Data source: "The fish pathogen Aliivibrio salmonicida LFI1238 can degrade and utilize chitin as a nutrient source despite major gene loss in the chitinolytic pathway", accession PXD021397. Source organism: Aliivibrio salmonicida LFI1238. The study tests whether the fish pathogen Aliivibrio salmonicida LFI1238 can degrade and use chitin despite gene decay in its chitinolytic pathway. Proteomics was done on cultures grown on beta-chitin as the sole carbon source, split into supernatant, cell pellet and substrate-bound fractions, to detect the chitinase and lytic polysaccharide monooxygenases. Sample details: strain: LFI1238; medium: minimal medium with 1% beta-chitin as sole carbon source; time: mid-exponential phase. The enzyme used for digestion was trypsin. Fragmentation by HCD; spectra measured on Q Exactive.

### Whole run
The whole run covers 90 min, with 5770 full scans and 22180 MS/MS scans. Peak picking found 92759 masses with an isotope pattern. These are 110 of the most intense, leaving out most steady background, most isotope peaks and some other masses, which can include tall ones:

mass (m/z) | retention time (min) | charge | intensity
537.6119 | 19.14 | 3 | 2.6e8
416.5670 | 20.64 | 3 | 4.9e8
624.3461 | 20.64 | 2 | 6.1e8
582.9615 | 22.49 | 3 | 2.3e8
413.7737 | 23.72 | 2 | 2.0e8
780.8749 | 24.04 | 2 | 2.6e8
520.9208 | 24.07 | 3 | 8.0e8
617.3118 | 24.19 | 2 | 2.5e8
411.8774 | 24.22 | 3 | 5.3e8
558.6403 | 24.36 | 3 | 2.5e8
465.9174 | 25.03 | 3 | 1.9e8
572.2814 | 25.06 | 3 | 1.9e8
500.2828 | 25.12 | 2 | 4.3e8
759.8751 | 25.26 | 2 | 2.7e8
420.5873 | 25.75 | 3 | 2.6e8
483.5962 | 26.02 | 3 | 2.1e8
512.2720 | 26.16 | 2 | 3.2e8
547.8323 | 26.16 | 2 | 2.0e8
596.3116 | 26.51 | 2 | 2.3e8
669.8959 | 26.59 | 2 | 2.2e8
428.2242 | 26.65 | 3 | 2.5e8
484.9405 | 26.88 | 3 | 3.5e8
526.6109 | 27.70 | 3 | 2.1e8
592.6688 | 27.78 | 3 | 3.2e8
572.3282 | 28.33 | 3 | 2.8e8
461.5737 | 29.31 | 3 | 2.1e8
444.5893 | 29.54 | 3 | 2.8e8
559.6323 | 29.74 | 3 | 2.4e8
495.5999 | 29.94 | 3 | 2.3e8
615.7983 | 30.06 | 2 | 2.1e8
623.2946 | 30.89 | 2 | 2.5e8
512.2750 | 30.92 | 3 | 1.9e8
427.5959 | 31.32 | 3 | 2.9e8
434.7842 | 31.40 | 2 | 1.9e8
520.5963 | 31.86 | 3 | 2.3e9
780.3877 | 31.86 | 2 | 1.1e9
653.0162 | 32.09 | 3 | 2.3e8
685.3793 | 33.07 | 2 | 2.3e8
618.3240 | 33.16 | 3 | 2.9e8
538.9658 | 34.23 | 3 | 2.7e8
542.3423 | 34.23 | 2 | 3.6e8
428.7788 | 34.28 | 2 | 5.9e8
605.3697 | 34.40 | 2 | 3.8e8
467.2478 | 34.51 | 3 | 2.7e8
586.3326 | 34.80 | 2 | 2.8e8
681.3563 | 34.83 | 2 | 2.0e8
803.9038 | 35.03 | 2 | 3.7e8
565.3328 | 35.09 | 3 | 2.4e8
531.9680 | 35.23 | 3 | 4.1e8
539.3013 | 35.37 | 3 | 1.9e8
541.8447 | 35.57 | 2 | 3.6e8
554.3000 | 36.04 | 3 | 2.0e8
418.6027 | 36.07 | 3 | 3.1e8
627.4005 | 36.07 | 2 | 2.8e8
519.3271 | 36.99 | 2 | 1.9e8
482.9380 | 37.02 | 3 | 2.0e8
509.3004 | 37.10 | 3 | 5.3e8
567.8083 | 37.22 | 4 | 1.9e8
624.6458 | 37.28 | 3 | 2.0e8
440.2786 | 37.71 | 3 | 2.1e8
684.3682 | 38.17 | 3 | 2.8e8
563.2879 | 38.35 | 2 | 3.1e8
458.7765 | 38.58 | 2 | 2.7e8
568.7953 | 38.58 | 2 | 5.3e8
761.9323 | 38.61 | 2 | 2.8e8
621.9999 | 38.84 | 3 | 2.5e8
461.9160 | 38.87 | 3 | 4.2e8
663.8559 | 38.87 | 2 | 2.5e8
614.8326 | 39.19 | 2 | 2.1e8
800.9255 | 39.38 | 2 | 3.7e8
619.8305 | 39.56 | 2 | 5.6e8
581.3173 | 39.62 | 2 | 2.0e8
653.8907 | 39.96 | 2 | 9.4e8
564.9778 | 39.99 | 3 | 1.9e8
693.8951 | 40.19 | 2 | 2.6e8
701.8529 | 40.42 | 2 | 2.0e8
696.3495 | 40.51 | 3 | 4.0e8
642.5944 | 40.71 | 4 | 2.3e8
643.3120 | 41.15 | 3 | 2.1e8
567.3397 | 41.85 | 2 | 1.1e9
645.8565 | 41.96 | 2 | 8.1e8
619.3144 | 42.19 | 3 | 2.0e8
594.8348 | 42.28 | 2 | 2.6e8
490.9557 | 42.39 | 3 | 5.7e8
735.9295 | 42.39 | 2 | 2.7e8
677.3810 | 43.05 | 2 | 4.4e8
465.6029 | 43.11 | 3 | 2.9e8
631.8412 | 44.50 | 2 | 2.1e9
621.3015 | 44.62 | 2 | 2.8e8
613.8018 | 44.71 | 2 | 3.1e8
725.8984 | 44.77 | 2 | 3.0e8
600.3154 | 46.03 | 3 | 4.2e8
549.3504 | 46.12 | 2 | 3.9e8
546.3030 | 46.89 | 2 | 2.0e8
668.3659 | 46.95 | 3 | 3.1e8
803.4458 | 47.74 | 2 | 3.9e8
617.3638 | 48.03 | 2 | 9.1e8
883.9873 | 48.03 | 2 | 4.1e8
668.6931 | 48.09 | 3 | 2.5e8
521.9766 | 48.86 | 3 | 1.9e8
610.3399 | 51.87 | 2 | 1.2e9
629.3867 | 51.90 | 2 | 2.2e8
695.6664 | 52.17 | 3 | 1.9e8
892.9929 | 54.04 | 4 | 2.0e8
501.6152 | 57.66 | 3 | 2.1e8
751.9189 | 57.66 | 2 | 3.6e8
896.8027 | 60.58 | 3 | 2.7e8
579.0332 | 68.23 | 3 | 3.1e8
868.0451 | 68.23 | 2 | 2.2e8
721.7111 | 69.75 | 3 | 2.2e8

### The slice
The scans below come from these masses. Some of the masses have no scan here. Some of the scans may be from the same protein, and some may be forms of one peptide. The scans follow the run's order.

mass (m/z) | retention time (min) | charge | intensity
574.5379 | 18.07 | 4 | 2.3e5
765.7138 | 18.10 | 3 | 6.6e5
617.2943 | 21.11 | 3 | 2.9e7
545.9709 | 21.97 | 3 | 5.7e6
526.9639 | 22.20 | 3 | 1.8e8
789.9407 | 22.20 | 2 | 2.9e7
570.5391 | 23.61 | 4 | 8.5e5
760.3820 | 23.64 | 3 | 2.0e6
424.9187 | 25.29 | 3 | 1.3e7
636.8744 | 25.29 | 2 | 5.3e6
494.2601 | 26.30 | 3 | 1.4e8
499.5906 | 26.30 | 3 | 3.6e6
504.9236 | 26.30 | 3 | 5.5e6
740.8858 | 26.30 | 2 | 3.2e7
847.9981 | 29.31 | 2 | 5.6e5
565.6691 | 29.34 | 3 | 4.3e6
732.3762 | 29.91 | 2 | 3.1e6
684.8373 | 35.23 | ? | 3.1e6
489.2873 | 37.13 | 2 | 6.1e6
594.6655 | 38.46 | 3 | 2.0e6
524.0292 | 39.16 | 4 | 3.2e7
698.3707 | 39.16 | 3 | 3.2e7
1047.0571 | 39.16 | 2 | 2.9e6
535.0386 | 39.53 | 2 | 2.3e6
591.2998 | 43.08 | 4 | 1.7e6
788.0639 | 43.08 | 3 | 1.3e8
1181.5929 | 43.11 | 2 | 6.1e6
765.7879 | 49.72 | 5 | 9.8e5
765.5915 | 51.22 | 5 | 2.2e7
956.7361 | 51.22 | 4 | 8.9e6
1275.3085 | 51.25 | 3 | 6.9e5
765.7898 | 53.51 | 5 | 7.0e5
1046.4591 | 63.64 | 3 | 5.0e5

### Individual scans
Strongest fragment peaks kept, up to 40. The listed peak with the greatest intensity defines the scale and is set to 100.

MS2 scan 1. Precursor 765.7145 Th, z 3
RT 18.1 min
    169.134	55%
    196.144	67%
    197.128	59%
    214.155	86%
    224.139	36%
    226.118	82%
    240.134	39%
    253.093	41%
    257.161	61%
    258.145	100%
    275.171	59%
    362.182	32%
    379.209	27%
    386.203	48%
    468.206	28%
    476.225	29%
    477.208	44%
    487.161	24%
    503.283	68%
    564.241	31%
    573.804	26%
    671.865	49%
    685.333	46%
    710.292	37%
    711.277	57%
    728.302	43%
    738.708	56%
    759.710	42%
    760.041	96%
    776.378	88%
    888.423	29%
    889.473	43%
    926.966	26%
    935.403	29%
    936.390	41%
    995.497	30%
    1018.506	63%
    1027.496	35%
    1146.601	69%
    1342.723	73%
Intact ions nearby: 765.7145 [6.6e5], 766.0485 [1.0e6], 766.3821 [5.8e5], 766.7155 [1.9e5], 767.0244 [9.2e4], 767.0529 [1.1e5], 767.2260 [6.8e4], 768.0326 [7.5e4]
Sequence: QIHDSM(ox)PQPVKELGTDVEQK (0.99)
Protein: Ubiquinone biosynthesis accessory factor UbiK (ubiK, B6EP34)
Explained peaks:
    169.134	55% [internal-PV-CO]
    196.144	67% [?]
    197.128	59% [internal-PV]
    214.155	86% [a2]
    224.139	36% [b2-H2O]
    226.118	82% [internal-PQ]
    240.134	39% [?]
    253.093	41% [internal-HD]
    257.161	61% [y2-H2O]
    258.145	100% [y2-NH3]
    275.171	59% [y2]
    362.182	32% [b3-NH3]
    379.209	27% [b3]
    386.203	48% [y3-H2O]
    468.206	28% [b8-H2O++]
    476.225	29% [b4-H2O]
    477.208	44% [b8++]
    487.161	24% [internal-HDSM(ox)]
    503.283	68% [y4]
    564.241	31% [b5-NH3]
    573.804	26% [y10++]
    671.865	49% [y12++]
    685.333	46% [y18+++]
    710.292	37% [b6-H2O]
    711.277	57% [b6-NH3]
    728.302	43% [b6]
    738.708	56% [?]
    759.710	42% [prec-H2O+++]
    760.041	96% [prec-NH3+++]
    776.378	88% [y7]
    888.423	29% [b16-NH3++]
    889.473	43% [?]
    926.966	26% [?]
    935.403	29% [b8-H2O]
    936.390	41% [b8-NH3]
    995.497	30% [y18-CH4SO++]
    1018.506	63% [y9]
    1027.496	35% [y18++]
    1146.601	69% [y10]
    1342.723	73% [y12]

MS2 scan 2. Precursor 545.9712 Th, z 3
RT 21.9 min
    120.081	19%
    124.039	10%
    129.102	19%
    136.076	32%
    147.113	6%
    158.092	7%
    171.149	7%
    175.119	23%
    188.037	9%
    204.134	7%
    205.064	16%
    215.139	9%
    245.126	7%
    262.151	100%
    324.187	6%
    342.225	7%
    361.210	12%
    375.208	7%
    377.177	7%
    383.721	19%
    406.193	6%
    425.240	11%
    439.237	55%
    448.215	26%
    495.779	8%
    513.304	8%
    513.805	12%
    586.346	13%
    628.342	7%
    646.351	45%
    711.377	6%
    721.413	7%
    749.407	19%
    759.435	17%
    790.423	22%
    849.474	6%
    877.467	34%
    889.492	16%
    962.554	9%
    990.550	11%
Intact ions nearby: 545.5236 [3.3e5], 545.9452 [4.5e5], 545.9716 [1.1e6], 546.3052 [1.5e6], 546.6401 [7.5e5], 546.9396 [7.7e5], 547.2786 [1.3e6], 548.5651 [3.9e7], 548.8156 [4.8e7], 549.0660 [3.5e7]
Sequence: (cam)-KRPFYQIVVADSR (0.55) / K(cam)RPFYQIVVADSR (0.10)
Protein: Small ribosomal subunit protein bS16 (rpsP, B6EGB9), if the peptide is right
Explained peaks (first sequence):
    120.081	19% [Imm-F]
    124.039	10% [?]
    129.102	19% [?]
    136.076	32% [Imm-Y]
    147.113	6% [?]
    158.092	7% [y1-NH3]
    171.149	7% [?]
    175.119	23% [y1]
    188.037	9% [?]
    204.134	7% [?]
    205.064	16% [?]
    215.139	9% [?]
    245.126	7% [y2-NH3]
    262.151	100% [y2]
    324.187	6% [?]
    342.225	7% [b2]
    361.210	12% [?]
    375.208	7% [b5++]
    377.177	7% [y3]
    383.721	19% [?]
    406.193	6% [?]
    425.240	11% [?]
    439.237	55% [b6++]
    448.215	26% [y4]
    495.779	8% [b7++]
    513.304	8% [?]
    513.805	12% [?]
    586.346	13% [b4]
    628.342	7% [y6-H2O]
    646.351	45% [y6]
    711.377	6% [?]
    721.413	7% [a5]
    749.407	19% [b5]
    759.435	17% [y7]
    790.423	22% [?]
    849.474	6% [a6]
    877.467	34% [b6]
    889.492	16% [?]
    962.554	9% [a7]
    990.550	11% [b7]

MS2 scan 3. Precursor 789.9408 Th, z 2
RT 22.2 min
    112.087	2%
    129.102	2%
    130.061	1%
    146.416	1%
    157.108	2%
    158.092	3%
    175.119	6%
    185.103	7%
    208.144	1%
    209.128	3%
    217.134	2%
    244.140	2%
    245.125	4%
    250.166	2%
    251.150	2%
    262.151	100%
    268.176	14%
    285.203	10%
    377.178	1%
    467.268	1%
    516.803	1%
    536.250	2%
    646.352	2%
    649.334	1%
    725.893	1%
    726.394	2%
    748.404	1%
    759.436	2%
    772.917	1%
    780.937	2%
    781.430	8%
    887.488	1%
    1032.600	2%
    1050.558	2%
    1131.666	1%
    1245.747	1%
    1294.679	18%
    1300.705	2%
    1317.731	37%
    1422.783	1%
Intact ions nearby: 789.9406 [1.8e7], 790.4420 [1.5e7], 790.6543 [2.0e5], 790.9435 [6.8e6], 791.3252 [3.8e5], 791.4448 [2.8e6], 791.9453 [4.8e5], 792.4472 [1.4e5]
Sequence: KRPFYQIVVADSR (0.99)
Protein: Small ribosomal subunit protein bS16 (rpsP, B6EGB9)
Explained peaks:
    112.087	2% [Imm-R-NH3]
    129.102	2% [?]
    130.061	1% [?]
    146.416	1% [?]
    157.108	2% [y1-H2O]
    158.092	3% [y1-NH3]
    175.119	6% [y1]
    185.103	7% [?]
    208.144	1% [?]
    209.128	3% [?]
    217.134	2% [?]
    244.140	2% [y2-H2O]
    245.125	4% [y2-NH3]
    250.166	2% [?]
    251.150	2% [?]
    262.151	100% [y2]
    268.176	14% [b2-NH3]
    285.203	10% [b2]
    377.178	1% [y3]
    467.268	1% [b7++]
    516.803	1% [b8++]
    536.250	2% [internal-PFYQ]
    646.352	2% [y6]
    649.334	1% [internal-PFYQI]
    725.893	1% [y12++]
    726.394	2% [y12++ 13C]
    748.404	1% [internal-PFYQIV]
    759.436	2% [y7]
    772.917	1% [?]
    780.937	2% [prec-H2O++]
    781.430	8% [prec-NH3++]
    887.488	1% [y8]
    1032.600	2% [b8]
    1050.558	2% [y9]
    1131.666	1% [b9]
    1245.747	1% [?]
    1294.679	18% [y11]
    1300.705	2% [b11-NH3]
    1317.731	37% [b11]
    1422.783	1% [?]

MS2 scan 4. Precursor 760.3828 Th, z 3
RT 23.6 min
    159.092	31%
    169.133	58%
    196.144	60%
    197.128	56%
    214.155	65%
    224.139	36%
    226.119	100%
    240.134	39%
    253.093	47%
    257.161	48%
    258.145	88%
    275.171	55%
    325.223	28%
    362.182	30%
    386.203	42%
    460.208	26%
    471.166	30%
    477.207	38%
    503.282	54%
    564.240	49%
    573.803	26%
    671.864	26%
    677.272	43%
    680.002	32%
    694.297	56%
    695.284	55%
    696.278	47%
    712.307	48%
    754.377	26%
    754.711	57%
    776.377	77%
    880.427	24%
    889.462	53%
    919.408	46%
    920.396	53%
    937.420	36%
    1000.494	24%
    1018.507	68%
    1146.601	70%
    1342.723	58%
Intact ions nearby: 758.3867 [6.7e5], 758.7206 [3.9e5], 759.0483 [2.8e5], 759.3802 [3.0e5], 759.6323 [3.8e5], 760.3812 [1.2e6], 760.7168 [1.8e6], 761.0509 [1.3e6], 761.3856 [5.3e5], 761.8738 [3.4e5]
Against scan 1, the neutral mass is about 16.00 Da lighter. The peaks in common include that scan's y2, y4, y7, y9, y10, y10++, y12 and y12++. Moved by the same mass, divided by the ion's charge: that scan's b6 to 712.31, y18+++ to 680.00.
Sequence: QIHDSMPQPVKELGTDVEQK (0.90)
Protein: Ubiquinone biosynthesis accessory factor UbiK (ubiK, B6EP34)
Explained peaks:
    159.092	31% [?]
    169.133	58% [internal-PV-CO]
    196.144	60% [?]
    197.128	56% [internal-PV]
    214.155	65% [a2]
    224.139	36% [b2-H2O]
    226.119	100% [internal-PQ]
    240.134	39% [?]
    253.093	47% [internal-HD]
    257.161	48% [y2-H2O]
    258.145	88% [y2-NH3]
    275.171	55% [y2]
    325.223	28% [internal-PVK]
    362.182	30% [b3-NH3]
    386.203	42% [y3-H2O]
    460.208	26% [b8-H2O++]
    471.166	30% [internal-HDSM]
    477.207	38% [b4-NH3]
    503.282	54% [y4]
    564.240	49% [b5-NH3]
    573.803	26% [y10++]
    671.864	26% [y12++]
    677.272	43% [?]
    680.002	32% [y18+++]
    694.297	56% [b6-H2O]
    695.284	55% [b6-NH3]
    696.278	47% [?]
    712.307	48% [b6]
    754.377	26% [prec-H2O+++]
    754.711	57% [prec-NH3+++]
    776.377	77% [y7]
    880.427	24% [b16-NH3++]
    889.462	53% [y8]
    919.408	46% [b8-H2O]
    920.396	53% [b8-NH3]
    937.420	36% [b8]
    1000.494	24% [y9-H2O]
    1018.507	68% [y9]
    1146.601	70% [y10]
    1342.723	58% [y12]

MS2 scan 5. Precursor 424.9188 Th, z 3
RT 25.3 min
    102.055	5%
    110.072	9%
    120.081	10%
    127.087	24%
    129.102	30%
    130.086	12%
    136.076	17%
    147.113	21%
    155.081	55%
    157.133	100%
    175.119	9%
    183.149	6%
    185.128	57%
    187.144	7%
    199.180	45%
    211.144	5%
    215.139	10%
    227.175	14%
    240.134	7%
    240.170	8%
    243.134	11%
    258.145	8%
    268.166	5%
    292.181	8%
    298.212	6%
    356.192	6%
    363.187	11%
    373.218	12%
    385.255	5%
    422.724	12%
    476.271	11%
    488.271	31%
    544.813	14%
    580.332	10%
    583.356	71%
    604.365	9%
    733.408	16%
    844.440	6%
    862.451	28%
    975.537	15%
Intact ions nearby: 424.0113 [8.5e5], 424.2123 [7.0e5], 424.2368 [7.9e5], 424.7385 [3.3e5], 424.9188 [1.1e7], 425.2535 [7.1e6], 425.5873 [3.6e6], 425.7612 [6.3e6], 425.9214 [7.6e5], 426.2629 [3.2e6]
Sequence: LALLEEKLSEK (0.99)
Protein: Ubiquinone biosynthesis accessory factor UbiK (ubiK, B6EP34)
Explained peaks:
    102.055	5% [Imm-E]
    110.072	9% [?]
    120.081	10% [?]
    127.087	24% [?]
    129.102	30% [y1-H2O]
    130.086	12% [y1-NH3]
    136.076	17% [?]
    147.113	21% [y1]
    155.081	55% [?]
    157.133	100% [a2]
    175.119	9% [?]
    183.149	6% [?]
    185.128	57% [b2]
    187.144	7% [?]
    199.180	45% [internal-LL-CO]
    211.144	5% [?]
    215.139	10% [internal-LE-CO]
    227.175	14% [internal-LL]
    240.134	7% [?]
    240.170	8% [?]
    243.134	11% [internal-LE]
    258.145	8% [y2-H2O]
    268.166	5% [?]
    292.181	8% [?]
    298.212	6% [b3]
    356.192	6% [?]
    363.187	11% [y3]
    373.218	12% [?]
    385.255	5% [?]
    422.724	12% [y7-H2O++]
    476.271	11% [y4]
    488.271	31% [y8++]
    544.813	14% [y9++]
    580.332	10% [y10++]
    583.356	71% [?]
    604.365	9% [y5]
    733.408	16% [y6]
    844.440	6% [y7-H2O]
    862.451	28% [y7]
    975.537	15% [y8]

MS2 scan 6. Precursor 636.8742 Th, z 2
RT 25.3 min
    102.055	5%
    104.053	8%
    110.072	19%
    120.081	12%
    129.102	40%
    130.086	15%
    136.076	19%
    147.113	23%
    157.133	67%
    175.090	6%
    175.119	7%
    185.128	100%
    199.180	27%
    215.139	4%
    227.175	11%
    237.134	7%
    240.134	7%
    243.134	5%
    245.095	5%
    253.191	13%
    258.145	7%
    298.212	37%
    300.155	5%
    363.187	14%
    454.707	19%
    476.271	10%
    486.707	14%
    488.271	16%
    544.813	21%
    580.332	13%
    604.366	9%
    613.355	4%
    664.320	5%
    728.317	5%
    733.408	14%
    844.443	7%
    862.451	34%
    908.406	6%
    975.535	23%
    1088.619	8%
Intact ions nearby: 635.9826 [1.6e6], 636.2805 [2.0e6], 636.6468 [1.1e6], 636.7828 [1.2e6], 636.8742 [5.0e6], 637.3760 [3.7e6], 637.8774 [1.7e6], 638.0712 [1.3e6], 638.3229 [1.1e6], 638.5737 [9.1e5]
The same neutral mass as scan 5, in a different charge state and at about the same time. Shared peaks include that scan's y4, y5, y6, y7, y8, y8++, y9++ and y10++.
Sequence: LALLEEKLSEK (0.99)
Protein: Ubiquinone biosynthesis accessory factor UbiK (ubiK, B6EP34)
Explained peaks:
    102.055	5% [Imm-E]
    104.053	8% [?]
    110.072	19% [?]
    120.081	12% [?]
    129.102	40% [y1-H2O]
    130.086	15% [y1-NH3]
    136.076	19% [?]
    147.113	23% [y1]
    157.133	67% [a2]
    175.090	6% [?]
    175.119	7% [?]
    185.128	100% [b2]
    199.180	27% [internal-LL-CO]
    215.139	4% [internal-LE-CO]
    227.175	11% [internal-LL]
    237.134	7% [?]
    240.134	7% [?]
    243.134	5% [internal-LE]
    245.095	5% [?]
    253.191	13% [?]
    258.145	7% [y2-H2O]
    298.212	37% [b3]
    300.155	5% [?]
    363.187	14% [y3]
    454.707	19% [?]
    476.271	10% [y4]
    486.707	14% [?]
    488.271	16% [y8++]
    544.813	21% [y9++]
    580.332	13% [y10++]
    604.366	9% [y5]
    613.355	4% [?]
    664.320	5% [?]
    728.317	5% [?]
    733.408	14% [y6]
    844.443	7% [y7-H2O]
    862.451	34% [y7]
    908.406	6% [?]
    975.535	23% [y8]
    1088.619	8% [y9]

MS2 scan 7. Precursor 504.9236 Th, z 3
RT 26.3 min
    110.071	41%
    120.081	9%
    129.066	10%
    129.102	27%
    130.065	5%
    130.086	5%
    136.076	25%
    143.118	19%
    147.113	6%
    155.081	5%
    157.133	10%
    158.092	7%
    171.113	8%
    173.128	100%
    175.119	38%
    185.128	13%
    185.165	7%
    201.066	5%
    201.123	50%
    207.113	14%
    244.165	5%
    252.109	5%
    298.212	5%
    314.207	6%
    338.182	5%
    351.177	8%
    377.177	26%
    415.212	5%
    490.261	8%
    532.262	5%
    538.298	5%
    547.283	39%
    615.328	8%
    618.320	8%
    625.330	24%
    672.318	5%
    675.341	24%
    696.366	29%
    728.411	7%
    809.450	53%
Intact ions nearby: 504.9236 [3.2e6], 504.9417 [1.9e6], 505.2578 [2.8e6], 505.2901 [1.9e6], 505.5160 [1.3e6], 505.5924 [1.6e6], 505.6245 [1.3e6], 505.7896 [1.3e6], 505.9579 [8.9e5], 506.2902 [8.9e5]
Sequence: VNHW(diox)VGLGAGLSDR (0.85)
Protein: Small ribosomal subunit protein bS16 (rpsP, B6EGB9)
Explained peaks:
    110.071	41% [Imm-H]
    120.081	9% [?]
    129.066	10% [?]
    129.102	27% [?]
    130.065	5% [?]
    130.086	5% [?]
    136.076	25% [?]
    143.118	19% [?]
    147.113	6% [?]
    155.081	5% [?]
    157.133	10% [?]
    158.092	7% [y1-NH3]
    171.113	8% [?]
    173.128	100% [?]
    175.119	38% [y1]
    185.128	13% [?]
    185.165	7% [?]
    201.066	5% [?]
    201.123	50% [?]
    207.113	14% [?]
    244.165	5% [?]
    252.109	5% [?]
    298.212	5% [?]
    314.207	6% [?]
    338.182	5% [?]
    351.177	8% [b3]
    377.177	26% [y3]
    415.212	5% [?]
    490.261	8% [y4]
    532.262	5% [?]
    538.298	5% [?]
    547.283	39% [y5]
    615.328	8% [?]
    618.320	8% [y6]
    625.330	24% [?]
    672.318	5% [?]
    675.341	24% [y7]
    696.366	29% [?]
    728.411	7% [?]
    809.450	53% [?]

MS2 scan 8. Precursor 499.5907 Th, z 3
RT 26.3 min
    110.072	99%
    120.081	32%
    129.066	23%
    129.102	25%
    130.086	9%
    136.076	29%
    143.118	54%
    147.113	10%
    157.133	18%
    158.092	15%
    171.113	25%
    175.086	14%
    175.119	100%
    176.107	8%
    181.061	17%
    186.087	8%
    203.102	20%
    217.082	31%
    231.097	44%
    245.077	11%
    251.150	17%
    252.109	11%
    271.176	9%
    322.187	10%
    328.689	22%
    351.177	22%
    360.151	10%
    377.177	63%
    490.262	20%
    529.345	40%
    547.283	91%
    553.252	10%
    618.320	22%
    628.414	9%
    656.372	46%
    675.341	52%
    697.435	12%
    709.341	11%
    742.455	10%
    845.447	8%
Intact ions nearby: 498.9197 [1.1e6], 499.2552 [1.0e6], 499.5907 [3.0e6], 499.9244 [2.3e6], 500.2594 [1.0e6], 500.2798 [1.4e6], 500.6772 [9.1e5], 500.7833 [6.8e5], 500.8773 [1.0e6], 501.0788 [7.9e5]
Relative to scan 7, this peptide measures about 16.00 Da lighter. Recurring here: scan 7's b3, y1, y3, y4, y5, y6 and y7.
Sequence: VNHW(ox)VGLGAGLSDR (0.75)
Protein: Small ribosomal subunit protein bS16 (rpsP, B6EGB9), if the peptide is right
Explained peaks:
    110.072	99% [Imm-H]
    120.081	32% [?]
    129.066	23% [internal-GA]
    129.102	25% [?]
    130.086	9% [?]
    136.076	29% [?]
    143.118	54% [internal-GL-CO]
    147.113	10% [?]
    157.133	18% [?]
    158.092	15% [y1-NH3]
    171.113	25% [internal-GL]
    175.086	14% [?]
    175.119	100% [y1]
    176.107	8% [?]
    181.061	17% [?]
    186.087	8% [internal-GAG]
    203.102	20% [?]
    217.082	31% [?]
    231.097	44% [?]
    245.077	11% [?]
    251.150	17% [?]
    252.109	11% [internal-NH]
    271.176	9% [?]
    322.187	10% [?]
    328.689	22% [?]
    351.177	22% [b3]
    360.151	10% [y3-NH3]
    377.177	63% [y3]
    490.262	20% [y4]
    529.345	40% [?]
    547.283	91% [y5]
    553.252	10% [b4]
    618.320	22% [y6]
    628.414	9% [?]
    656.372	46% [?]
    675.341	52% [y7]
    697.435	12% [?]
    709.341	11% [b6]
    742.455	10% [?]
    845.447	8% [y9]

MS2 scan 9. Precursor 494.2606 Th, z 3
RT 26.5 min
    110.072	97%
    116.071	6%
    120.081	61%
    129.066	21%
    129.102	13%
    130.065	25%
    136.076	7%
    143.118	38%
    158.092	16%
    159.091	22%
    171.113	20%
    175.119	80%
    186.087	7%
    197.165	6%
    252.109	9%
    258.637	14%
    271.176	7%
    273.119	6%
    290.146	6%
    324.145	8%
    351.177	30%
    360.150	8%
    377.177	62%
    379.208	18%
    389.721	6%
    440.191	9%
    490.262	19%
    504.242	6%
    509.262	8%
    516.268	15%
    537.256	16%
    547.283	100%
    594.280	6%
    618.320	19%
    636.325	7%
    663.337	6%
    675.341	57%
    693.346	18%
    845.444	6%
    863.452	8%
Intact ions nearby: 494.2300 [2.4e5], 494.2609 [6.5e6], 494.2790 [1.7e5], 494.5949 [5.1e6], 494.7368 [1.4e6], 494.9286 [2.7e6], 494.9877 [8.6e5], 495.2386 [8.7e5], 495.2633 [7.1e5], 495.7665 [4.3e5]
Compared with scan 7, the neutral mass is about 31.99 Da lighter. Shared peaks include scan 7's b3, y1, y3, y4, y5, y6 and y7.
Sequence: VNHWVGLGAGLSDR (0.99)
Protein: Small ribosomal subunit protein bS16 (rpsP, B6EGB9)
Explained peaks:
    110.072	97% [Imm-H]
    116.071	6% [?]
    120.081	61% [?]
    129.066	21% [internal-GA]
    129.102	13% [?]
    130.065	25% [?]
    136.076	7% [?]
    143.118	38% [internal-GL-CO]
    158.092	16% [y1-NH3]
    159.091	22% [Imm-W]
    171.113	20% [internal-GL]
    175.119	80% [y1]
    186.087	7% [internal-GAG]
    197.165	6% [?]
    252.109	9% [internal-NH]
    258.637	14% [?]
    271.176	7% [?]
    273.119	6% [y2-NH3]
    290.146	6% [y2]
    324.145	8% [internal-HW]
    351.177	30% [b3]
    360.150	8% [y3-NH3]
    377.177	62% [y3]
    379.208	18% [?]
    389.721	6% [?]
    440.191	9% [?]
    490.262	19% [y4]
    504.242	6% [?]
    509.262	8% [a4]
    516.268	15% [?]
    537.256	16% [b4]
    547.283	100% [y5]
    594.280	6% [?]
    618.320	19% [y6]
    636.325	7% [b5]
    663.337	6% [?]
    675.341	57% [y7]
    693.346	18% [b6]
    845.444	6% [y9]
    863.452	8% [b8]

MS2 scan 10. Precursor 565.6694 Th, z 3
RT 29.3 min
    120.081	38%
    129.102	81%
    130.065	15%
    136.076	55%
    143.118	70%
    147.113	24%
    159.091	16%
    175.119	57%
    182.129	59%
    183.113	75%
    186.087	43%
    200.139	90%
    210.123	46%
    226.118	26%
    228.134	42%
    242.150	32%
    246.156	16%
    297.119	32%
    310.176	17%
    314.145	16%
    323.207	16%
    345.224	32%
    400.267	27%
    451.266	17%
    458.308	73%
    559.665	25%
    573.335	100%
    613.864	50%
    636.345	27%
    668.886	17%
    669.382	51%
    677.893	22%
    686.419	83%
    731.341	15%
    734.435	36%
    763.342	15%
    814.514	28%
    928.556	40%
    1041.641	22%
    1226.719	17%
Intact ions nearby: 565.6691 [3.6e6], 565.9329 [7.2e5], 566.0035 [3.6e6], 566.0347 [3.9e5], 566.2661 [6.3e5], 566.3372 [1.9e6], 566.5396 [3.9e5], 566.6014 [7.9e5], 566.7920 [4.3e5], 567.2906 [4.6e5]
Sequence: QVIQGQLNKLDIVAR (0.99)
Protein: Ubiquinone biosynthesis accessory factor UbiK (ubiK, B6EP34)
Explained peaks:
    120.081	38% [?]
    129.102	81% [?]
    130.065	15% [?]
    136.076	55% [?]
    143.118	70% [?]
    147.113	24% [?]
    159.091	16% [?]
    175.119	57% [y1]
    182.129	59% [?]
    183.113	75% [?]
    186.087	43% [internal-QG]
    200.139	90% [a2]
    210.123	46% [b2-H2O]
    226.118	26% [?]
    228.134	42% [b2]
    242.150	32% [internal-IQ]
    246.156	16% [y2]
    297.119	32% [?]
    310.176	17% [?]
    314.145	16% [internal-QGQ]
    323.207	16% [b3-H2O]
    345.224	32% [y3]
    400.267	27% [?]
    451.266	17% [b4-H2O]
    458.308	73% [y4]
    559.665	25% [prec-H2O+++]
    573.335	100% [y5]
    613.864	50% [y11++]
    636.345	27% [b6-H2O]
    668.886	17% [y12-H2O++]
    669.382	51% [?]
    677.893	22% [y12++]
    686.419	83% [y6]
    731.341	15% [?]
    734.435	36% [y13++]
    763.342	15% [?]
    814.514	28% [y7]
    928.556	40% [y8]
    1041.641	22% [y9]
    1226.719	17% [y11]

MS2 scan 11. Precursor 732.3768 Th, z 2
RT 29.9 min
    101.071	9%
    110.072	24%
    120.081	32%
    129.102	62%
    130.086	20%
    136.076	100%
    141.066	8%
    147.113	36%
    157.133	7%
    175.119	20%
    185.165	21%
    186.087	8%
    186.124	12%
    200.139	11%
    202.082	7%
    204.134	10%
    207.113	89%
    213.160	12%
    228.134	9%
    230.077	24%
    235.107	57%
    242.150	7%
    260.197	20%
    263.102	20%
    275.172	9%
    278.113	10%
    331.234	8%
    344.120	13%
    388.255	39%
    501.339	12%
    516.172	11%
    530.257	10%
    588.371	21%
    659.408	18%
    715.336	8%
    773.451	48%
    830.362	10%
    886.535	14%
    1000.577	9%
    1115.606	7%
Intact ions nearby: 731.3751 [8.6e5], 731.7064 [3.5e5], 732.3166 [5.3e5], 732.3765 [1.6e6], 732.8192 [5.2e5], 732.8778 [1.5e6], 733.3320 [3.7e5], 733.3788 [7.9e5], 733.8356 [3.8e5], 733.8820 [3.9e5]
Sequence: FSTDYLTTFQLK (0.45)
Protein: Endonuclease/exonuclease/phosphatase domain-containing protein (VSAL_I1331, B6EKD2), if the peptide is right
Explained peaks:
    101.071	9% [Imm-Q]
    110.072	24% [?]
    120.081	32% [Imm-F]
    129.102	62% [y1-H2O]
    130.086	20% [y1-NH3]
    136.076	100% [Imm-Y]
    141.066	8% [?]
    147.113	36% [y1]
    157.133	7% [?]
    175.119	20% [?]
    185.165	21% [?]
    186.087	8% [?]
    186.124	12% [?]
    200.139	11% [?]
    202.082	7% [?]
    204.134	10% [?]
    207.113	89% [a2]
    213.160	12% [?]
    228.134	9% [?]
    230.077	24% [?]
    235.107	57% [b2]
    242.150	7% [internal-QL]
    260.197	20% [y2]
    263.102	20% [?]
    275.172	9% [?]
    278.113	10% [?]
    331.234	8% [?]
    344.120	13% [?]
    388.255	39% [y3]
    501.339	12% [?]
    516.172	11% [?]
    530.257	10% [?]
    588.371	21% [?]
    659.408	18% [?]
    715.336	8% [?]
    773.451	48% [?]
    830.362	10% [?]
    886.535	14% [?]
    1000.577	9% [?]
    1115.606	7% [?]

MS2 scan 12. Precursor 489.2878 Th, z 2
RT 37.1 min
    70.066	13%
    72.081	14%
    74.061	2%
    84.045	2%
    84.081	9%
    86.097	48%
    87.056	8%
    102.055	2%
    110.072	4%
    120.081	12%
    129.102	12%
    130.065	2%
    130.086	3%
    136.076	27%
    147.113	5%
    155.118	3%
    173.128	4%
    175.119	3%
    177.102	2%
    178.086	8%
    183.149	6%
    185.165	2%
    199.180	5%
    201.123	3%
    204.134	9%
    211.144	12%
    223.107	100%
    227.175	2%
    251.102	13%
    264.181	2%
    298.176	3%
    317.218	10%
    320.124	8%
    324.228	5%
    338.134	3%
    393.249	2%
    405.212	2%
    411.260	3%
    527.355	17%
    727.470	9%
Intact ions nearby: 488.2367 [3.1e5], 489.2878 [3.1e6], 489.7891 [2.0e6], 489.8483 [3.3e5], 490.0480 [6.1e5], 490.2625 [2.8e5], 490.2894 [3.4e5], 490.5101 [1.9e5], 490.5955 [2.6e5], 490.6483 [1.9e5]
Sequence: SYSLPLLGK (0.99)
Protein: Iron-sulfur cluster carrier protein (VSAL_I2227, B6EIY6)
Explained peaks:
    70.066	13% [Imm-P]
    72.081	14% [?]
    74.061	2% [?]
    84.045	2% [?]
    84.081	9% [Imm-K-NH3]
    86.097	48% [Imm-L/I]
    87.056	8% [?]
    102.055	2% [?]
    110.072	4% [?]
    120.081	12% [?]
    129.102	12% [y1-H2O]
    130.065	2% [?]
    130.086	3% [y1-NH3]
    136.076	27% [Imm-Y]
    147.113	5% [y1]
    155.118	3% [?]
    173.128	4% [internal-SL-CO]
    175.119	3% [?]
    177.102	2% [?]
    178.086	8% [?]
    183.149	6% [internal-LP-CO]
    185.165	2% [?]
    199.180	5% [internal-LL-CO]
    201.123	3% [internal-SL]
    204.134	9% [y2]
    211.144	12% [internal-LP]
    223.107	100% [a2]
    227.175	2% [internal-LL]
    251.102	13% [b2]
    264.181	2% [y5++]
    298.176	3% [internal-SLP]
    317.218	10% [y3]
    320.124	8% [b3-H2O]
    324.228	5% [internal-LPL]
    338.134	3% [b3]
    393.249	2% [?]
    405.212	2% [?]
    411.260	3% [internal-SLPL]
    527.355	17% [y5]
    727.470	9% [y7]

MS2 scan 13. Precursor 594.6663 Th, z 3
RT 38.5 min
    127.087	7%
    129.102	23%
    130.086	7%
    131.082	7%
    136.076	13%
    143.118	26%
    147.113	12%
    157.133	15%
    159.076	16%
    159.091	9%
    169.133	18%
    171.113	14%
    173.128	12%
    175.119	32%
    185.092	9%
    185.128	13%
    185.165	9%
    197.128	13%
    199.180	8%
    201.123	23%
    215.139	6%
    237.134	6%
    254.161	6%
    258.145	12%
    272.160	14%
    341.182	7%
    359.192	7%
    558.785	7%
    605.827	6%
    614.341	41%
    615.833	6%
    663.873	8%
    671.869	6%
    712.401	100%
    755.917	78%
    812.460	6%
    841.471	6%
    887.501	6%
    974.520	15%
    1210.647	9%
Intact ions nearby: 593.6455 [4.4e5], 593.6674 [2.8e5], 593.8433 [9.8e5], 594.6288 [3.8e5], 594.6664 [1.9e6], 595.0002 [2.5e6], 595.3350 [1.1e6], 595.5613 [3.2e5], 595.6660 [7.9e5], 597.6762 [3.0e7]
Sequence: TGISPVPRPQGLAWFR (0.90)
Protein: Exported protein (VSAL_II0350, B6EQX4)
Explained peaks:
    127.087	7% [?]
    129.102	23% [?]
    130.086	7% [?]
    131.082	7% [a2]
    136.076	13% [?]
    143.118	26% [internal-GI-CO]
    147.113	12% [?]
    157.133	15% [internal-LA-CO]
    159.076	16% [b2]
    159.091	9% [Imm-W]
    169.133	18% [internal-PV-CO]
    171.113	14% [internal-GI]
    173.128	12% [internal-IS-CO]
    175.119	32% [y1]
    185.092	9% [internal-SP]
    185.128	13% [internal-LA]
    185.165	9% [?]
    197.128	13% [internal-PV]
    199.180	8% [?]
    201.123	23% [internal-IS]
    215.139	6% [?]
    237.134	6% [?]
    254.161	6% [internal-PR]
    258.145	12% [internal-GIS]
    272.160	14% [b3]
    341.182	7% [b4-H2O]
    359.192	7% [b4]
    558.785	7% [?]
    605.827	6% [y10-NH3++]
    614.341	41% [y10++]
    615.833	6% [?]
    663.873	8% [y11++]
    671.869	6% [?]
    712.401	100% [y12++]
    755.917	78% [y13++]
    812.460	6% [y14++]
    841.471	6% [?]
    887.501	6% [b9-H2O]
    974.520	15% [y8]
    1210.647	9% [y10-NH3]

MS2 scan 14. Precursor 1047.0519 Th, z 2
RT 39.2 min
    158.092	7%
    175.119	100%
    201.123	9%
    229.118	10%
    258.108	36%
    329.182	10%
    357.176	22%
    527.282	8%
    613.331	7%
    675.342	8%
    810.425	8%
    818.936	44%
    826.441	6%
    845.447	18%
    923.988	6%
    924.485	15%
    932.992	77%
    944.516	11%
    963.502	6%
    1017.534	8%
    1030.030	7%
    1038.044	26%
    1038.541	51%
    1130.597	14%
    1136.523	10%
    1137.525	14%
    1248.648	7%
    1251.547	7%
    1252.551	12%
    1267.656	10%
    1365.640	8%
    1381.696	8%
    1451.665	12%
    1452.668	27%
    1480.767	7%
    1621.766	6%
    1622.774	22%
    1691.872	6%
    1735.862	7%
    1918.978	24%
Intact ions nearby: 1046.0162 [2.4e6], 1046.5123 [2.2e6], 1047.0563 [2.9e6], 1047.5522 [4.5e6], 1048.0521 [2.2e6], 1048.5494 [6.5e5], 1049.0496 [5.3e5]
Relative to scan 9, the neutral mass is about 612.33 Da heavier. Shared peaks include scan 9's y1, y7 and y9. Shifted by that mass: that scan's b3 to 963.50 (b8 here), b5 to 1248.65 (b10 here).
Sequence: LDLDRVNHWVGLGAGLSDR (0.99)
Protein: Small ribosomal subunit protein bS16 (rpsP, B6EGB9)
Explained peaks:
    158.092	7% [y1-NH3]
    175.119	100% [y1]
    201.123	9% [a2]
    229.118	10% [b2]
    258.108	36% [?]
    329.182	10% [internal-AGLS]
    357.176	22% [?]
    527.282	8% [?]
    613.331	7% [b5]
    675.342	8% [y7]
    810.425	8% [y15-NH3++]
    818.936	44% [y15++]
    826.441	6% [b7]
    845.447	18% [y9]
    923.988	6% [y17-H2O++]
    924.485	15% [y17-NH3++]
    932.992	77% [y17++]
    944.516	11% [y10]
    963.502	6% [b8]
    1017.534	8% [?]
    1030.030	7% [?]
    1038.044	26% [prec-H2O++]
    1038.541	51% [prec-NH3++]
    1130.597	14% [y11]
    1136.523	10% [?]
    1137.525	14% [?]
    1248.648	7% [b10]
    1251.547	7% [?]
    1252.551	12% [?]
    1267.656	10% [y12]
    1365.640	8% [?]
    1381.696	8% [y13]
    1451.665	12% [?]
    1452.668	27% [?]
    1480.767	7% [y14]
    1621.766	6% [?]
    1622.774	22% [?]
    1691.872	6% [?]
    1735.862	7% [?]
    1918.978	24% [b18]

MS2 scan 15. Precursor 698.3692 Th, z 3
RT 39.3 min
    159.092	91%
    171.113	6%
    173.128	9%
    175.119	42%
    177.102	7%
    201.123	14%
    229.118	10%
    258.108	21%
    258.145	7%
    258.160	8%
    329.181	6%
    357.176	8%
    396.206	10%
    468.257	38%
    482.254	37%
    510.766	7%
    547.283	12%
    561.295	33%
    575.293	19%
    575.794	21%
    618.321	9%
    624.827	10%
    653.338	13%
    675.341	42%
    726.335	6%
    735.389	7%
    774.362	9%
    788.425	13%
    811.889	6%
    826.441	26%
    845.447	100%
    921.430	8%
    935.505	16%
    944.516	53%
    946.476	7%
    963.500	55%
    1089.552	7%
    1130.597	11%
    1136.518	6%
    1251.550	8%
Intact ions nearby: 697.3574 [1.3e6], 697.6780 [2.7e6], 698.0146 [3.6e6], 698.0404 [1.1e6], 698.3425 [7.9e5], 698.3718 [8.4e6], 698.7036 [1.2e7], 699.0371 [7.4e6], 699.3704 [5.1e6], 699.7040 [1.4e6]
The same neutral mass as scan 14, at another charge and at about the same time. Recurring here: that scan's b2, b7, b8, y1, y7, y9, y10 and y11.
Sequence: LDLDRVNHWVGLGAGLSDR (0.99)
Protein: Small ribosomal subunit protein bS16 (rpsP, B6EGB9)
Explained peaks:
    159.092	91% [Imm-W]
    171.113	6% [internal-GL]
    173.128	9% [?]
    175.119	42% [y1]
    177.102	7% [?]
    201.123	14% [a2]
    229.118	10% [b2]
    258.108	21% [?]
    258.145	7% [internal-GLS]
    258.160	8% [?]
    329.181	6% [internal-AGLS]
    357.176	8% [?]
    396.206	10% [?]
    468.257	38% [?]
    482.254	37% [b8++]
    510.766	7% [?]
    547.283	12% [y5]
    561.295	33% [?]
    575.293	19% [b9++]
    575.794	21% [b9++ 13C]
    618.321	9% [y6]
    624.827	10% [b10++]
    653.338	13% [b11++]
    675.341	42% [y7]
    726.335	6% [?]
    735.389	7% [?]
    774.362	9% [?]
    788.425	13% [y8]
    811.889	6% [?]
    826.441	26% [b7]
    845.447	100% [y9]
    921.430	8% [?]
    935.505	16% [a8]
    944.516	53% [y10]
    946.476	7% [b8-NH3]
    963.500	55% [b8]
    1089.552	7% [?]
    1130.597	11% [y11]
    1136.518	6% [?]
    1251.550	8% [?]

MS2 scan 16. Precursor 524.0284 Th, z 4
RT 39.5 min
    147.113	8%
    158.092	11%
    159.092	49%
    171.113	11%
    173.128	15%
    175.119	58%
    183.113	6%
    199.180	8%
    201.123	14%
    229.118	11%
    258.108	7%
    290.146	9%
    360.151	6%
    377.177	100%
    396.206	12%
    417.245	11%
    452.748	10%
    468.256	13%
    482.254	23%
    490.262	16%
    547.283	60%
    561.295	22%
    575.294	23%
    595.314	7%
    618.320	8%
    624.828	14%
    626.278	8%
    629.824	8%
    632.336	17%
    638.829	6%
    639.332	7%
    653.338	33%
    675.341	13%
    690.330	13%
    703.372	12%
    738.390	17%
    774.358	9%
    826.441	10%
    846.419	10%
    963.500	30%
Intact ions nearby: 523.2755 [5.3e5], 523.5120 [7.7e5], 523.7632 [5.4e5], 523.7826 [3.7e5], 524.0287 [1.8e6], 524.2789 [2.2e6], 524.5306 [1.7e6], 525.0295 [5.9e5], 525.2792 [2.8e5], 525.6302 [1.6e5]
Same neutral mass as scan 15, in a different charge state and at about the same time. The peaks in common include that scan's b8++, b9++, b10++, b11++, y1, y5, y6 and y7.
Sequence: LDLDRVNHWVGLGAGLSDR (0.99)
Protein: Small ribosomal subunit protein bS16 (rpsP, B6EGB9)
Explained peaks:
    147.113	8% [?]
    158.092	11% [y1-NH3]
    159.092	49% [Imm-W]
    171.113	11% [internal-GL]
    173.128	15% [?]
    175.119	58% [y1]
    183.113	6% [?]
    199.180	8% [?]
    201.123	14% [a2]
    229.118	11% [b2]
    258.108	7% [?]
    290.146	9% [y2]
    360.151	6% [y3-NH3]
    377.177	100% [y3]
    396.206	12% [?]
    417.245	11% [?]
    452.748	10% [?]
    468.256	13% [?]
    482.254	23% [b8++]
    490.262	16% [y4]
    547.283	60% [y5]
    561.295	22% [?]
    575.294	23% [b9++]
    595.314	7% [b5-H2O]
    618.320	8% [y6]
    624.828	14% [b10++]
    626.278	8% [?]
    629.824	8% [?]
    632.336	17% [?]
    638.829	6% [?]
    639.332	7% [?]
    653.338	33% [b11++]
    675.341	13% [y7]
    690.330	13% [?]
    703.372	12% [?]
    738.390	17% [b13++]
    774.358	9% [?]
    826.441	10% [b7]
    846.419	10% [?]
    963.500	30% [b8]

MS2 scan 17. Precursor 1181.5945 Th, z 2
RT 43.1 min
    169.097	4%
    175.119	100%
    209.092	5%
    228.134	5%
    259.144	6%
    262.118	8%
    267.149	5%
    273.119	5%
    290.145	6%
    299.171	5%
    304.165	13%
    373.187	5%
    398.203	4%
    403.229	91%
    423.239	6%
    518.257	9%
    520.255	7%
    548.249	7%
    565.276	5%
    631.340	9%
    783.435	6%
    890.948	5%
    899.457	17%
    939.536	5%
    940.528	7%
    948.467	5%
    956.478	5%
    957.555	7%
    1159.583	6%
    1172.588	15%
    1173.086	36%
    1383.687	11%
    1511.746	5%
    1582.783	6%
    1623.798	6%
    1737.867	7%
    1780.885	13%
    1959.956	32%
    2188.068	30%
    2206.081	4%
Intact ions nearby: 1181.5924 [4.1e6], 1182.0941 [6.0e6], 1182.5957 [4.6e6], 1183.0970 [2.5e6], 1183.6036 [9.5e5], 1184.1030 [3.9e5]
Sequence: VGFFNPTAQGQEEGLRLDLDR (0.99)
Protein: Small ribosomal subunit protein bS16 (rpsP, B6EGB9)
Explained peaks:
    169.097	4% [?]
    175.119	100% [y1]
    209.092	5% [?]
    228.134	5% [?]
    259.144	6% [?]
    262.118	8% [internal-FN]
    267.149	5% [?]
    273.119	5% [y2-NH3]
    290.145	6% [y2]
    299.171	5% [?]
    304.165	13% [b3]
    373.187	5% [?]
    398.203	4% [internal-PTAQ]
    403.229	91% [y3]
    423.239	6% [?]
    518.257	9% [y4]
    520.255	7% [?]
    548.249	7% [b5-NH3]
    565.276	5% [b5]
    631.340	9% [y5]
    783.435	6% [?]
    890.948	5% [y16-NH3++]
    899.457	17% [y16++]
    939.536	5% [y8-H2O]
    940.528	7% [y8-NH3]
    948.467	5% [?]
    956.478	5% [y17++]
    957.555	7% [y8]
    1159.583	6% [?]
    1172.588	15% [prec-H2O++]
    1173.086	36% [prec-NH3++]
    1383.687	11% [y12-NH3]
    1511.746	5% [y13-NH3]
    1582.783	6% [y14-NH3]
    1623.798	6% [?]
    1737.867	7% [?]
    1780.885	13% [y16-NH3]
    1959.956	32% [b18]
    2188.068	30% [b20]
    2206.081	4% [y19]

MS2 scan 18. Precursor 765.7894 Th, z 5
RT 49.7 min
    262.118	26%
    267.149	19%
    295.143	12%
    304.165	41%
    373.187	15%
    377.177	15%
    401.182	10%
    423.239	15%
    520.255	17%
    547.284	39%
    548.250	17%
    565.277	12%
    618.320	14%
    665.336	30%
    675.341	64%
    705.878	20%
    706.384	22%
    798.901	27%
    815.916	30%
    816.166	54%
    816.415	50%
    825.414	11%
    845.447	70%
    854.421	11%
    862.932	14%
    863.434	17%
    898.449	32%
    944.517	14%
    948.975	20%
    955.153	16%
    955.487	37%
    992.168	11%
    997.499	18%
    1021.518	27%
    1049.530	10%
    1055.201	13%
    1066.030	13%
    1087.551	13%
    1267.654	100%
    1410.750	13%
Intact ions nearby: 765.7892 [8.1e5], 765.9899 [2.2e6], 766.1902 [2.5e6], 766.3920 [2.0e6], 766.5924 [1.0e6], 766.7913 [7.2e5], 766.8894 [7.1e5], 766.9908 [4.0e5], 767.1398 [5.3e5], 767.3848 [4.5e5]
Sequence: VGFFNPTAQGQEEGLRLDLDRVN(deam)HWVGLGAGLSDR (0.35) / VGFFNPTAQGQEEGLRLDLDRVNHWVGLGAGLSDR selected as M+1 (0.20) / VGFFNPTAQGQ(deam)EEGLRLDLDRVNHWVGLGAGLSDR (0.15) / VGFFNPTAQ(deam)GQEEGLRLDLDRVNHWVGLGAGLSDR (0.15)
Protein: Small ribosomal subunit protein bS16 (rpsP, B6EGB9), if the peptide is right
Explained peaks (first sequence):
    262.118	26% [internal-FN]
    267.149	19% [internal-FF-CO]
    295.143	12% [internal-FF]
    304.165	41% [b3]
    373.187	15% [?]
    377.177	15% [y3]
    401.182	10% [?]
    423.239	15% [?]
    520.255	17% [?]
    547.284	39% [y5]
    548.250	17% [b5-NH3]
    565.277	12% [b5]
    618.320	14% [y6]
    665.336	30% [?]
    675.341	64% [y7]
    705.878	20% [?]
    706.384	22% [?]
    798.901	27% [?]
    815.916	30% [?]
    816.166	54% [?]
    816.415	50% [?]
    825.414	11% [?]
    845.447	70% [y9]
    854.421	11% [?]
    862.932	14% [?]
    863.434	17% [?]
    898.449	32% [?]
    944.517	14% [y10]
    948.975	20% [?]
    955.153	16% [y26+++]
    955.487	37% [y26+++ 13C]
    992.168	11% [?]
    997.499	18% [?]
    1021.518	27% [y28+++]
    1049.530	10% [?]
    1055.201	13% [y29+++]
    1066.030	13% [?]
    1087.551	13% [y30+++]
    1267.654	100% [y12]
    1410.750	13% [?]

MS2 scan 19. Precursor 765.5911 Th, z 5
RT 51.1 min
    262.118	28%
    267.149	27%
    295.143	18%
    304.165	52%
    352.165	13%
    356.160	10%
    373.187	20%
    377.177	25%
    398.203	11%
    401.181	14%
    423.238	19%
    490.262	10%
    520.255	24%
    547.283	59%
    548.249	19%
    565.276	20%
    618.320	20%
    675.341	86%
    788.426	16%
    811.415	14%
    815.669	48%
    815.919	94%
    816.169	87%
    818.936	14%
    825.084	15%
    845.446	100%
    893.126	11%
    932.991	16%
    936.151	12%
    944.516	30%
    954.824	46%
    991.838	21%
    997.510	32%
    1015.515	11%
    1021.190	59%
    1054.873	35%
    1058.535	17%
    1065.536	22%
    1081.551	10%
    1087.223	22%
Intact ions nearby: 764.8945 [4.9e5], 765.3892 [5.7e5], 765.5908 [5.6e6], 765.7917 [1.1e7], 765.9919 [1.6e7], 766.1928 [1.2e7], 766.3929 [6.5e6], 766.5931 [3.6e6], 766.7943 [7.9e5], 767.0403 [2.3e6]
Compared with scan 14, this peptide measures about 1730.83 Da heavier. Recurring here: that scan's y7, y9, y10, y15++ and y17++.
Sequence: VGFFNPTAQGQEEGLRLDLDRVNHWVGLGAGLSDR (0.99)
Protein: Small ribosomal subunit protein bS16 (rpsP, B6EGB9)
Explained peaks:
    262.118	28% [internal-FN]
    267.149	27% [internal-FF-CO]
    295.143	18% [internal-FF]
    304.165	52% [b3]
    352.165	13% [internal-GFF]
    356.160	10% [?]
    373.187	20% [?]
    377.177	25% [y3]
    398.203	11% [internal-PTAQ]
    401.181	14% [?]
    423.238	19% [?]
    490.262	10% [y4]
    520.255	24% [?]
    547.283	59% [y5]
    548.249	19% [b5-NH3]
    565.276	20% [b5]
    618.320	20% [y6]
    675.341	86% [y7]
    788.426	16% [y8]
    811.415	14% [?]
    815.669	48% [?]
    815.919	94% [?]
    816.169	87% [?]
    818.936	14% [y15++]
    825.084	15% [?]
    845.446	100% [y9]
    893.126	11% [y24+++]
    932.991	16% [y17++]
    936.151	12% [?]
    944.516	30% [y10]
    954.824	46% [y26+++]
    991.838	21% [?]
    997.510	32% [y27+++]
    1015.515	11% [?]
    1021.190	59% [y28+++]
    1054.873	35% [y29+++]
    1058.535	17% [?]
    1065.536	22% [?]
    1081.551	10% [?]
    1087.223	22% [y30+++]

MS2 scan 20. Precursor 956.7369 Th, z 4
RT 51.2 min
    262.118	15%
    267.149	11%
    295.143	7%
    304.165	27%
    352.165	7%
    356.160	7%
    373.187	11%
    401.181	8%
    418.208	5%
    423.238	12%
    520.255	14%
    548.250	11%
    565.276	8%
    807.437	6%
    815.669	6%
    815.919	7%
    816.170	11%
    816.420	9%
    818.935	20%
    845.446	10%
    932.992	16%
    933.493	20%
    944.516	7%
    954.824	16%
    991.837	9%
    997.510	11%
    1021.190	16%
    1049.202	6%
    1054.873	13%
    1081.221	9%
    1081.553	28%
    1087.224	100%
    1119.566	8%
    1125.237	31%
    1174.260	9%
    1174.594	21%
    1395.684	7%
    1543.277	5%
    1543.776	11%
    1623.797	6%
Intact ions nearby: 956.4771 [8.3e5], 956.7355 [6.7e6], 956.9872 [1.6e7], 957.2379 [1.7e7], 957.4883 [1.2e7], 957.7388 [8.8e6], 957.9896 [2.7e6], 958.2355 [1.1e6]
Same neutral mass as scan 19, in a different charge state and at about the same time. The peaks in common include that scan's y10, y15++, y17++, y26+++, y27+++, y28+++, y29+++ and y30+++.
Sequence: VGFFNPTAQGQEEGLRLDLDRVNHWVGLGAGLSDR (0.90)
Protein: Small ribosomal subunit protein bS16 (rpsP, B6EGB9)
Explained peaks:
    262.118	15% [internal-FN]
    267.149	11% [internal-FF-CO]
    295.143	7% [internal-FF]
    304.165	27% [b3]
    352.165	7% [internal-GFF]
    356.160	7% [?]
    373.187	11% [?]
    401.181	8% [?]
    418.208	5% [?]
    423.238	12% [?]
    520.255	14% [?]
    548.250	11% [b5-NH3]
    565.276	8% [b5]
    807.437	6% [?]
    815.669	6% [?]
    815.919	7% [?]
    816.170	11% [?]
    816.420	9% [?]
    818.935	20% [y15++]
    845.446	10% [y9]
    932.992	16% [y17++]
    933.493	20% [y17++ 13C]
    944.516	7% [y10]
    954.824	16% [y26+++]
    991.837	9% [?]
    997.510	11% [y27+++]
    1021.190	16% [y28+++]
    1049.202	6% [?]
    1054.873	13% [y29+++]
    1081.221	9% [?]
    1081.553	28% [?]
    1087.224	100% [y30+++]
    1119.566	8% [?]
    1125.237	31% [y31+++]
    1174.260	9% [y32+++]
    1174.594	21% [y32+++ 13C]
    1395.684	7% [?]
    1543.277	5% [?]
    1543.776	11% [?]
    1623.797	6% [?]

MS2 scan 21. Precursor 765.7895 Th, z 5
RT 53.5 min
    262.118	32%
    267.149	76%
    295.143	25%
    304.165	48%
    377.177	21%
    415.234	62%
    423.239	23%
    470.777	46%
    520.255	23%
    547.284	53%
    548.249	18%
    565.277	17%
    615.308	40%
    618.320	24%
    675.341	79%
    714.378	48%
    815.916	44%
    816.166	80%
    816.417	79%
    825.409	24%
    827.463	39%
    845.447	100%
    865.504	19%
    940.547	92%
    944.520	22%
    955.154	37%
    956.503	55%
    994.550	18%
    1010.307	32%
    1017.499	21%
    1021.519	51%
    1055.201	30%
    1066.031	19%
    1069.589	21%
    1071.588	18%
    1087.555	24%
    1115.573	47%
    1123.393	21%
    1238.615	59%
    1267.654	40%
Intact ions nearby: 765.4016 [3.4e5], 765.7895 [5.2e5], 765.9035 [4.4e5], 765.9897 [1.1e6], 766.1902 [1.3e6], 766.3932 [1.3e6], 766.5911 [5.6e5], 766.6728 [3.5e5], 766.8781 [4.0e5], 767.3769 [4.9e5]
Sequence: VGFFNPTAQGQEEGLRLDLDRVN(deam)HWVGLGAGLSDR (0.35) / VGFFNPTAQGQEEGLRLDLDRVNHWVGLGAGLSDR selected as M+1 (0.20) / VGFFNPTAQGQ(deam)EEGLRLDLDRVNHWVGLGAGLSDR (0.10) / VGFFNPTAQ(deam)GQEEGLRLDLDRVNHWVGLGAGLSDR (0.10)
Protein: Small ribosomal subunit protein bS16 (rpsP, B6EGB9), if the peptide is right
Explained peaks (first sequence):
    262.118	32% [?]
    267.149	76% [?]
    295.143	25% [?]
    304.165	48% [b3]
    377.177	21% [y3]
    415.234	62% [?]
    423.239	23% [?]
    470.777	46% [?]
    520.255	23% [?]
    547.284	53% [y5]
    548.249	18% [b5-NH3]
    565.277	17% [b5]
    615.308	40% [?]
    618.320	24% [y6]
    675.341	79% [y7]
    714.378	48% [?]
    815.916	44% [?]
    816.166	80% [?]
    816.417	79% [?]
    825.409	24% [?]
    827.463	39% [?]
    845.447	100% [y9]
    865.504	19% [?]
    940.547	92% [?]
    944.520	22% [y10]
    955.154	37% [y26+++]
    956.503	55% [?]
    994.550	18% [?]
    1010.307	32% [?]
    1017.499	21% [?]
    1021.519	51% [y28+++]
    1055.201	30% [y29+++]
    1066.031	19% [?]
    1069.589	21% [?]
    1071.588	18% [?]
    1087.555	24% [y30+++]
    1115.573	47% [?]
    1123.393	21% [?]
    1238.615	59% [?]
    1267.654	40% [y12]

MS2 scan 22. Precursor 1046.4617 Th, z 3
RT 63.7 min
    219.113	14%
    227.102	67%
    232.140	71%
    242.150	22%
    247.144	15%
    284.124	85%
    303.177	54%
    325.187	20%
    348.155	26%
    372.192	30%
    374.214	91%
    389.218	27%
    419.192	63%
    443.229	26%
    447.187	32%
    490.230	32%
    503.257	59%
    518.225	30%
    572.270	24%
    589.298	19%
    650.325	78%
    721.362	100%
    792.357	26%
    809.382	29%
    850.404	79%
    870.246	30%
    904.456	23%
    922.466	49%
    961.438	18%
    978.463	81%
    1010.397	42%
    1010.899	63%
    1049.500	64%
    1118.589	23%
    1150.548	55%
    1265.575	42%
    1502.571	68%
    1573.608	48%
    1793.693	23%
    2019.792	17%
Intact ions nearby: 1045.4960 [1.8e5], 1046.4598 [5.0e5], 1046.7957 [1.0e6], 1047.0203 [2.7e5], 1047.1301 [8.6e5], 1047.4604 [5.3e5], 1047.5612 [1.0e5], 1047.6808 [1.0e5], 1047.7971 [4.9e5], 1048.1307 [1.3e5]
Sequence: no confident match

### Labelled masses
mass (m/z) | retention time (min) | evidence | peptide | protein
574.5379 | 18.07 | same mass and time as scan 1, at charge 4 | QIHDSM(ox)PQPVKELGTDVEQK | ubiK
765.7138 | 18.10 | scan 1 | QIHDSM(ox)PQPVKELGTDVEQK | ubiK
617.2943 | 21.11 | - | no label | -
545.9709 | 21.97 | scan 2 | (cam)-KRPFYQIVVADSR (uncertain) | rpsP, if the peptide is right
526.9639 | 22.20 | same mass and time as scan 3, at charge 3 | KRPFYQIVVADSR | rpsP
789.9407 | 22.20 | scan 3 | KRPFYQIVVADSR | rpsP
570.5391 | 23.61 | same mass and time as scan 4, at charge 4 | QIHDSMPQPVKELGTDVEQK | ubiK
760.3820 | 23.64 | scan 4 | QIHDSMPQPVKELGTDVEQK | ubiK
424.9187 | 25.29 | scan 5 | LALLEEKLSEK | ubiK
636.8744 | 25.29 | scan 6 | LALLEEKLSEK | ubiK
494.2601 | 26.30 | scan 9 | VNHWVGLGAGLSDR | rpsP
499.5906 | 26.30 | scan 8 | VNHW(ox)VGLGAGLSDR (uncertain) | rpsP, if the peptide is right
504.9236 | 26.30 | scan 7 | VNHW(diox)VGLGAGLSDR | rpsP
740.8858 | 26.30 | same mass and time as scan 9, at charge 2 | VNHWVGLGAGLSDR | rpsP
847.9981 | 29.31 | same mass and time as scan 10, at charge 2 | QVIQGQLNKLDIVAR | ubiK
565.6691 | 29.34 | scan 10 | QVIQGQLNKLDIVAR | ubiK
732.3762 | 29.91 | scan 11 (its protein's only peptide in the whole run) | FSTDYLTTFQLK (only a guess) | Endonuclease/exonuclease/phosphatase domain-containing protein (B6EKD2), if the peptide is right (rests on one peptide)
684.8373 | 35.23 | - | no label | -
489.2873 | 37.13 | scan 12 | SYSLPLLGK | Iron-sulfur cluster carrier protein (B6EIY6)
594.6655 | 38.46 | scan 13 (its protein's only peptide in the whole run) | TGISPVPRPQGLAWFR | Exported protein (B6EQX4) (rests on one peptide)
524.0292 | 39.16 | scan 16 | LDLDRVNHWVGLGAGLSDR | rpsP
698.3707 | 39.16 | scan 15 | LDLDRVNHWVGLGAGLSDR | rpsP
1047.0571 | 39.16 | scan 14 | LDLDRVNHWVGLGAGLSDR | rpsP
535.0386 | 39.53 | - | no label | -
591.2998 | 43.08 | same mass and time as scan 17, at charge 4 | VGFFNPTAQGQEEGLRLDLDR | rpsP
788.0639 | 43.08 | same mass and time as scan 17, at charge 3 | VGFFNPTAQGQEEGLRLDLDR | rpsP
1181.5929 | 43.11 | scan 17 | VGFFNPTAQGQEEGLRLDLDR | rpsP
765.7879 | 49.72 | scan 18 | VGFFNPTAQGQEEGLRLDLDRVN(deam)HWVGLGAGLSDR (only a guess) | rpsP, if the peptide is right
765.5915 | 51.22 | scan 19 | VGFFNPTAQGQEEGLRLDLDRVNHWVGLGAGLSDR | rpsP
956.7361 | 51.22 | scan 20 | VGFFNPTAQGQEEGLRLDLDRVNHWVGLGAGLSDR | rpsP
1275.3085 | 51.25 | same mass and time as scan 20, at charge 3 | VGFFNPTAQGQEEGLRLDLDRVNHWVGLGAGLSDR | rpsP
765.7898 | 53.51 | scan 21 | VGFFNPTAQGQEEGLRLDLDRVN(deam)HWVGLGAGLSDR (only a guess) | rpsP, if the peptide is right
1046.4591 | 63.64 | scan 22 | no label | -

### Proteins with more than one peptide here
- Scans 1, 4, 5, 6 and 10: 3 peptides of Ubiquinone biosynthesis accessory factor UbiK (ubiK, B6EP34). These scans cover residues 13-32, 35-49 and 73-83 of its 83 residues.
- Scans 3, 7, 9, 14, 15, 16, 17, 19 and 20: 5 peptides of Small ribosomal subunit protein bS16 (rpsP, B6EGB9). These scans cover residues 27-39 and 50-84 of its 96 residues. Scans 2, 8, 18 and 21 may belong here too.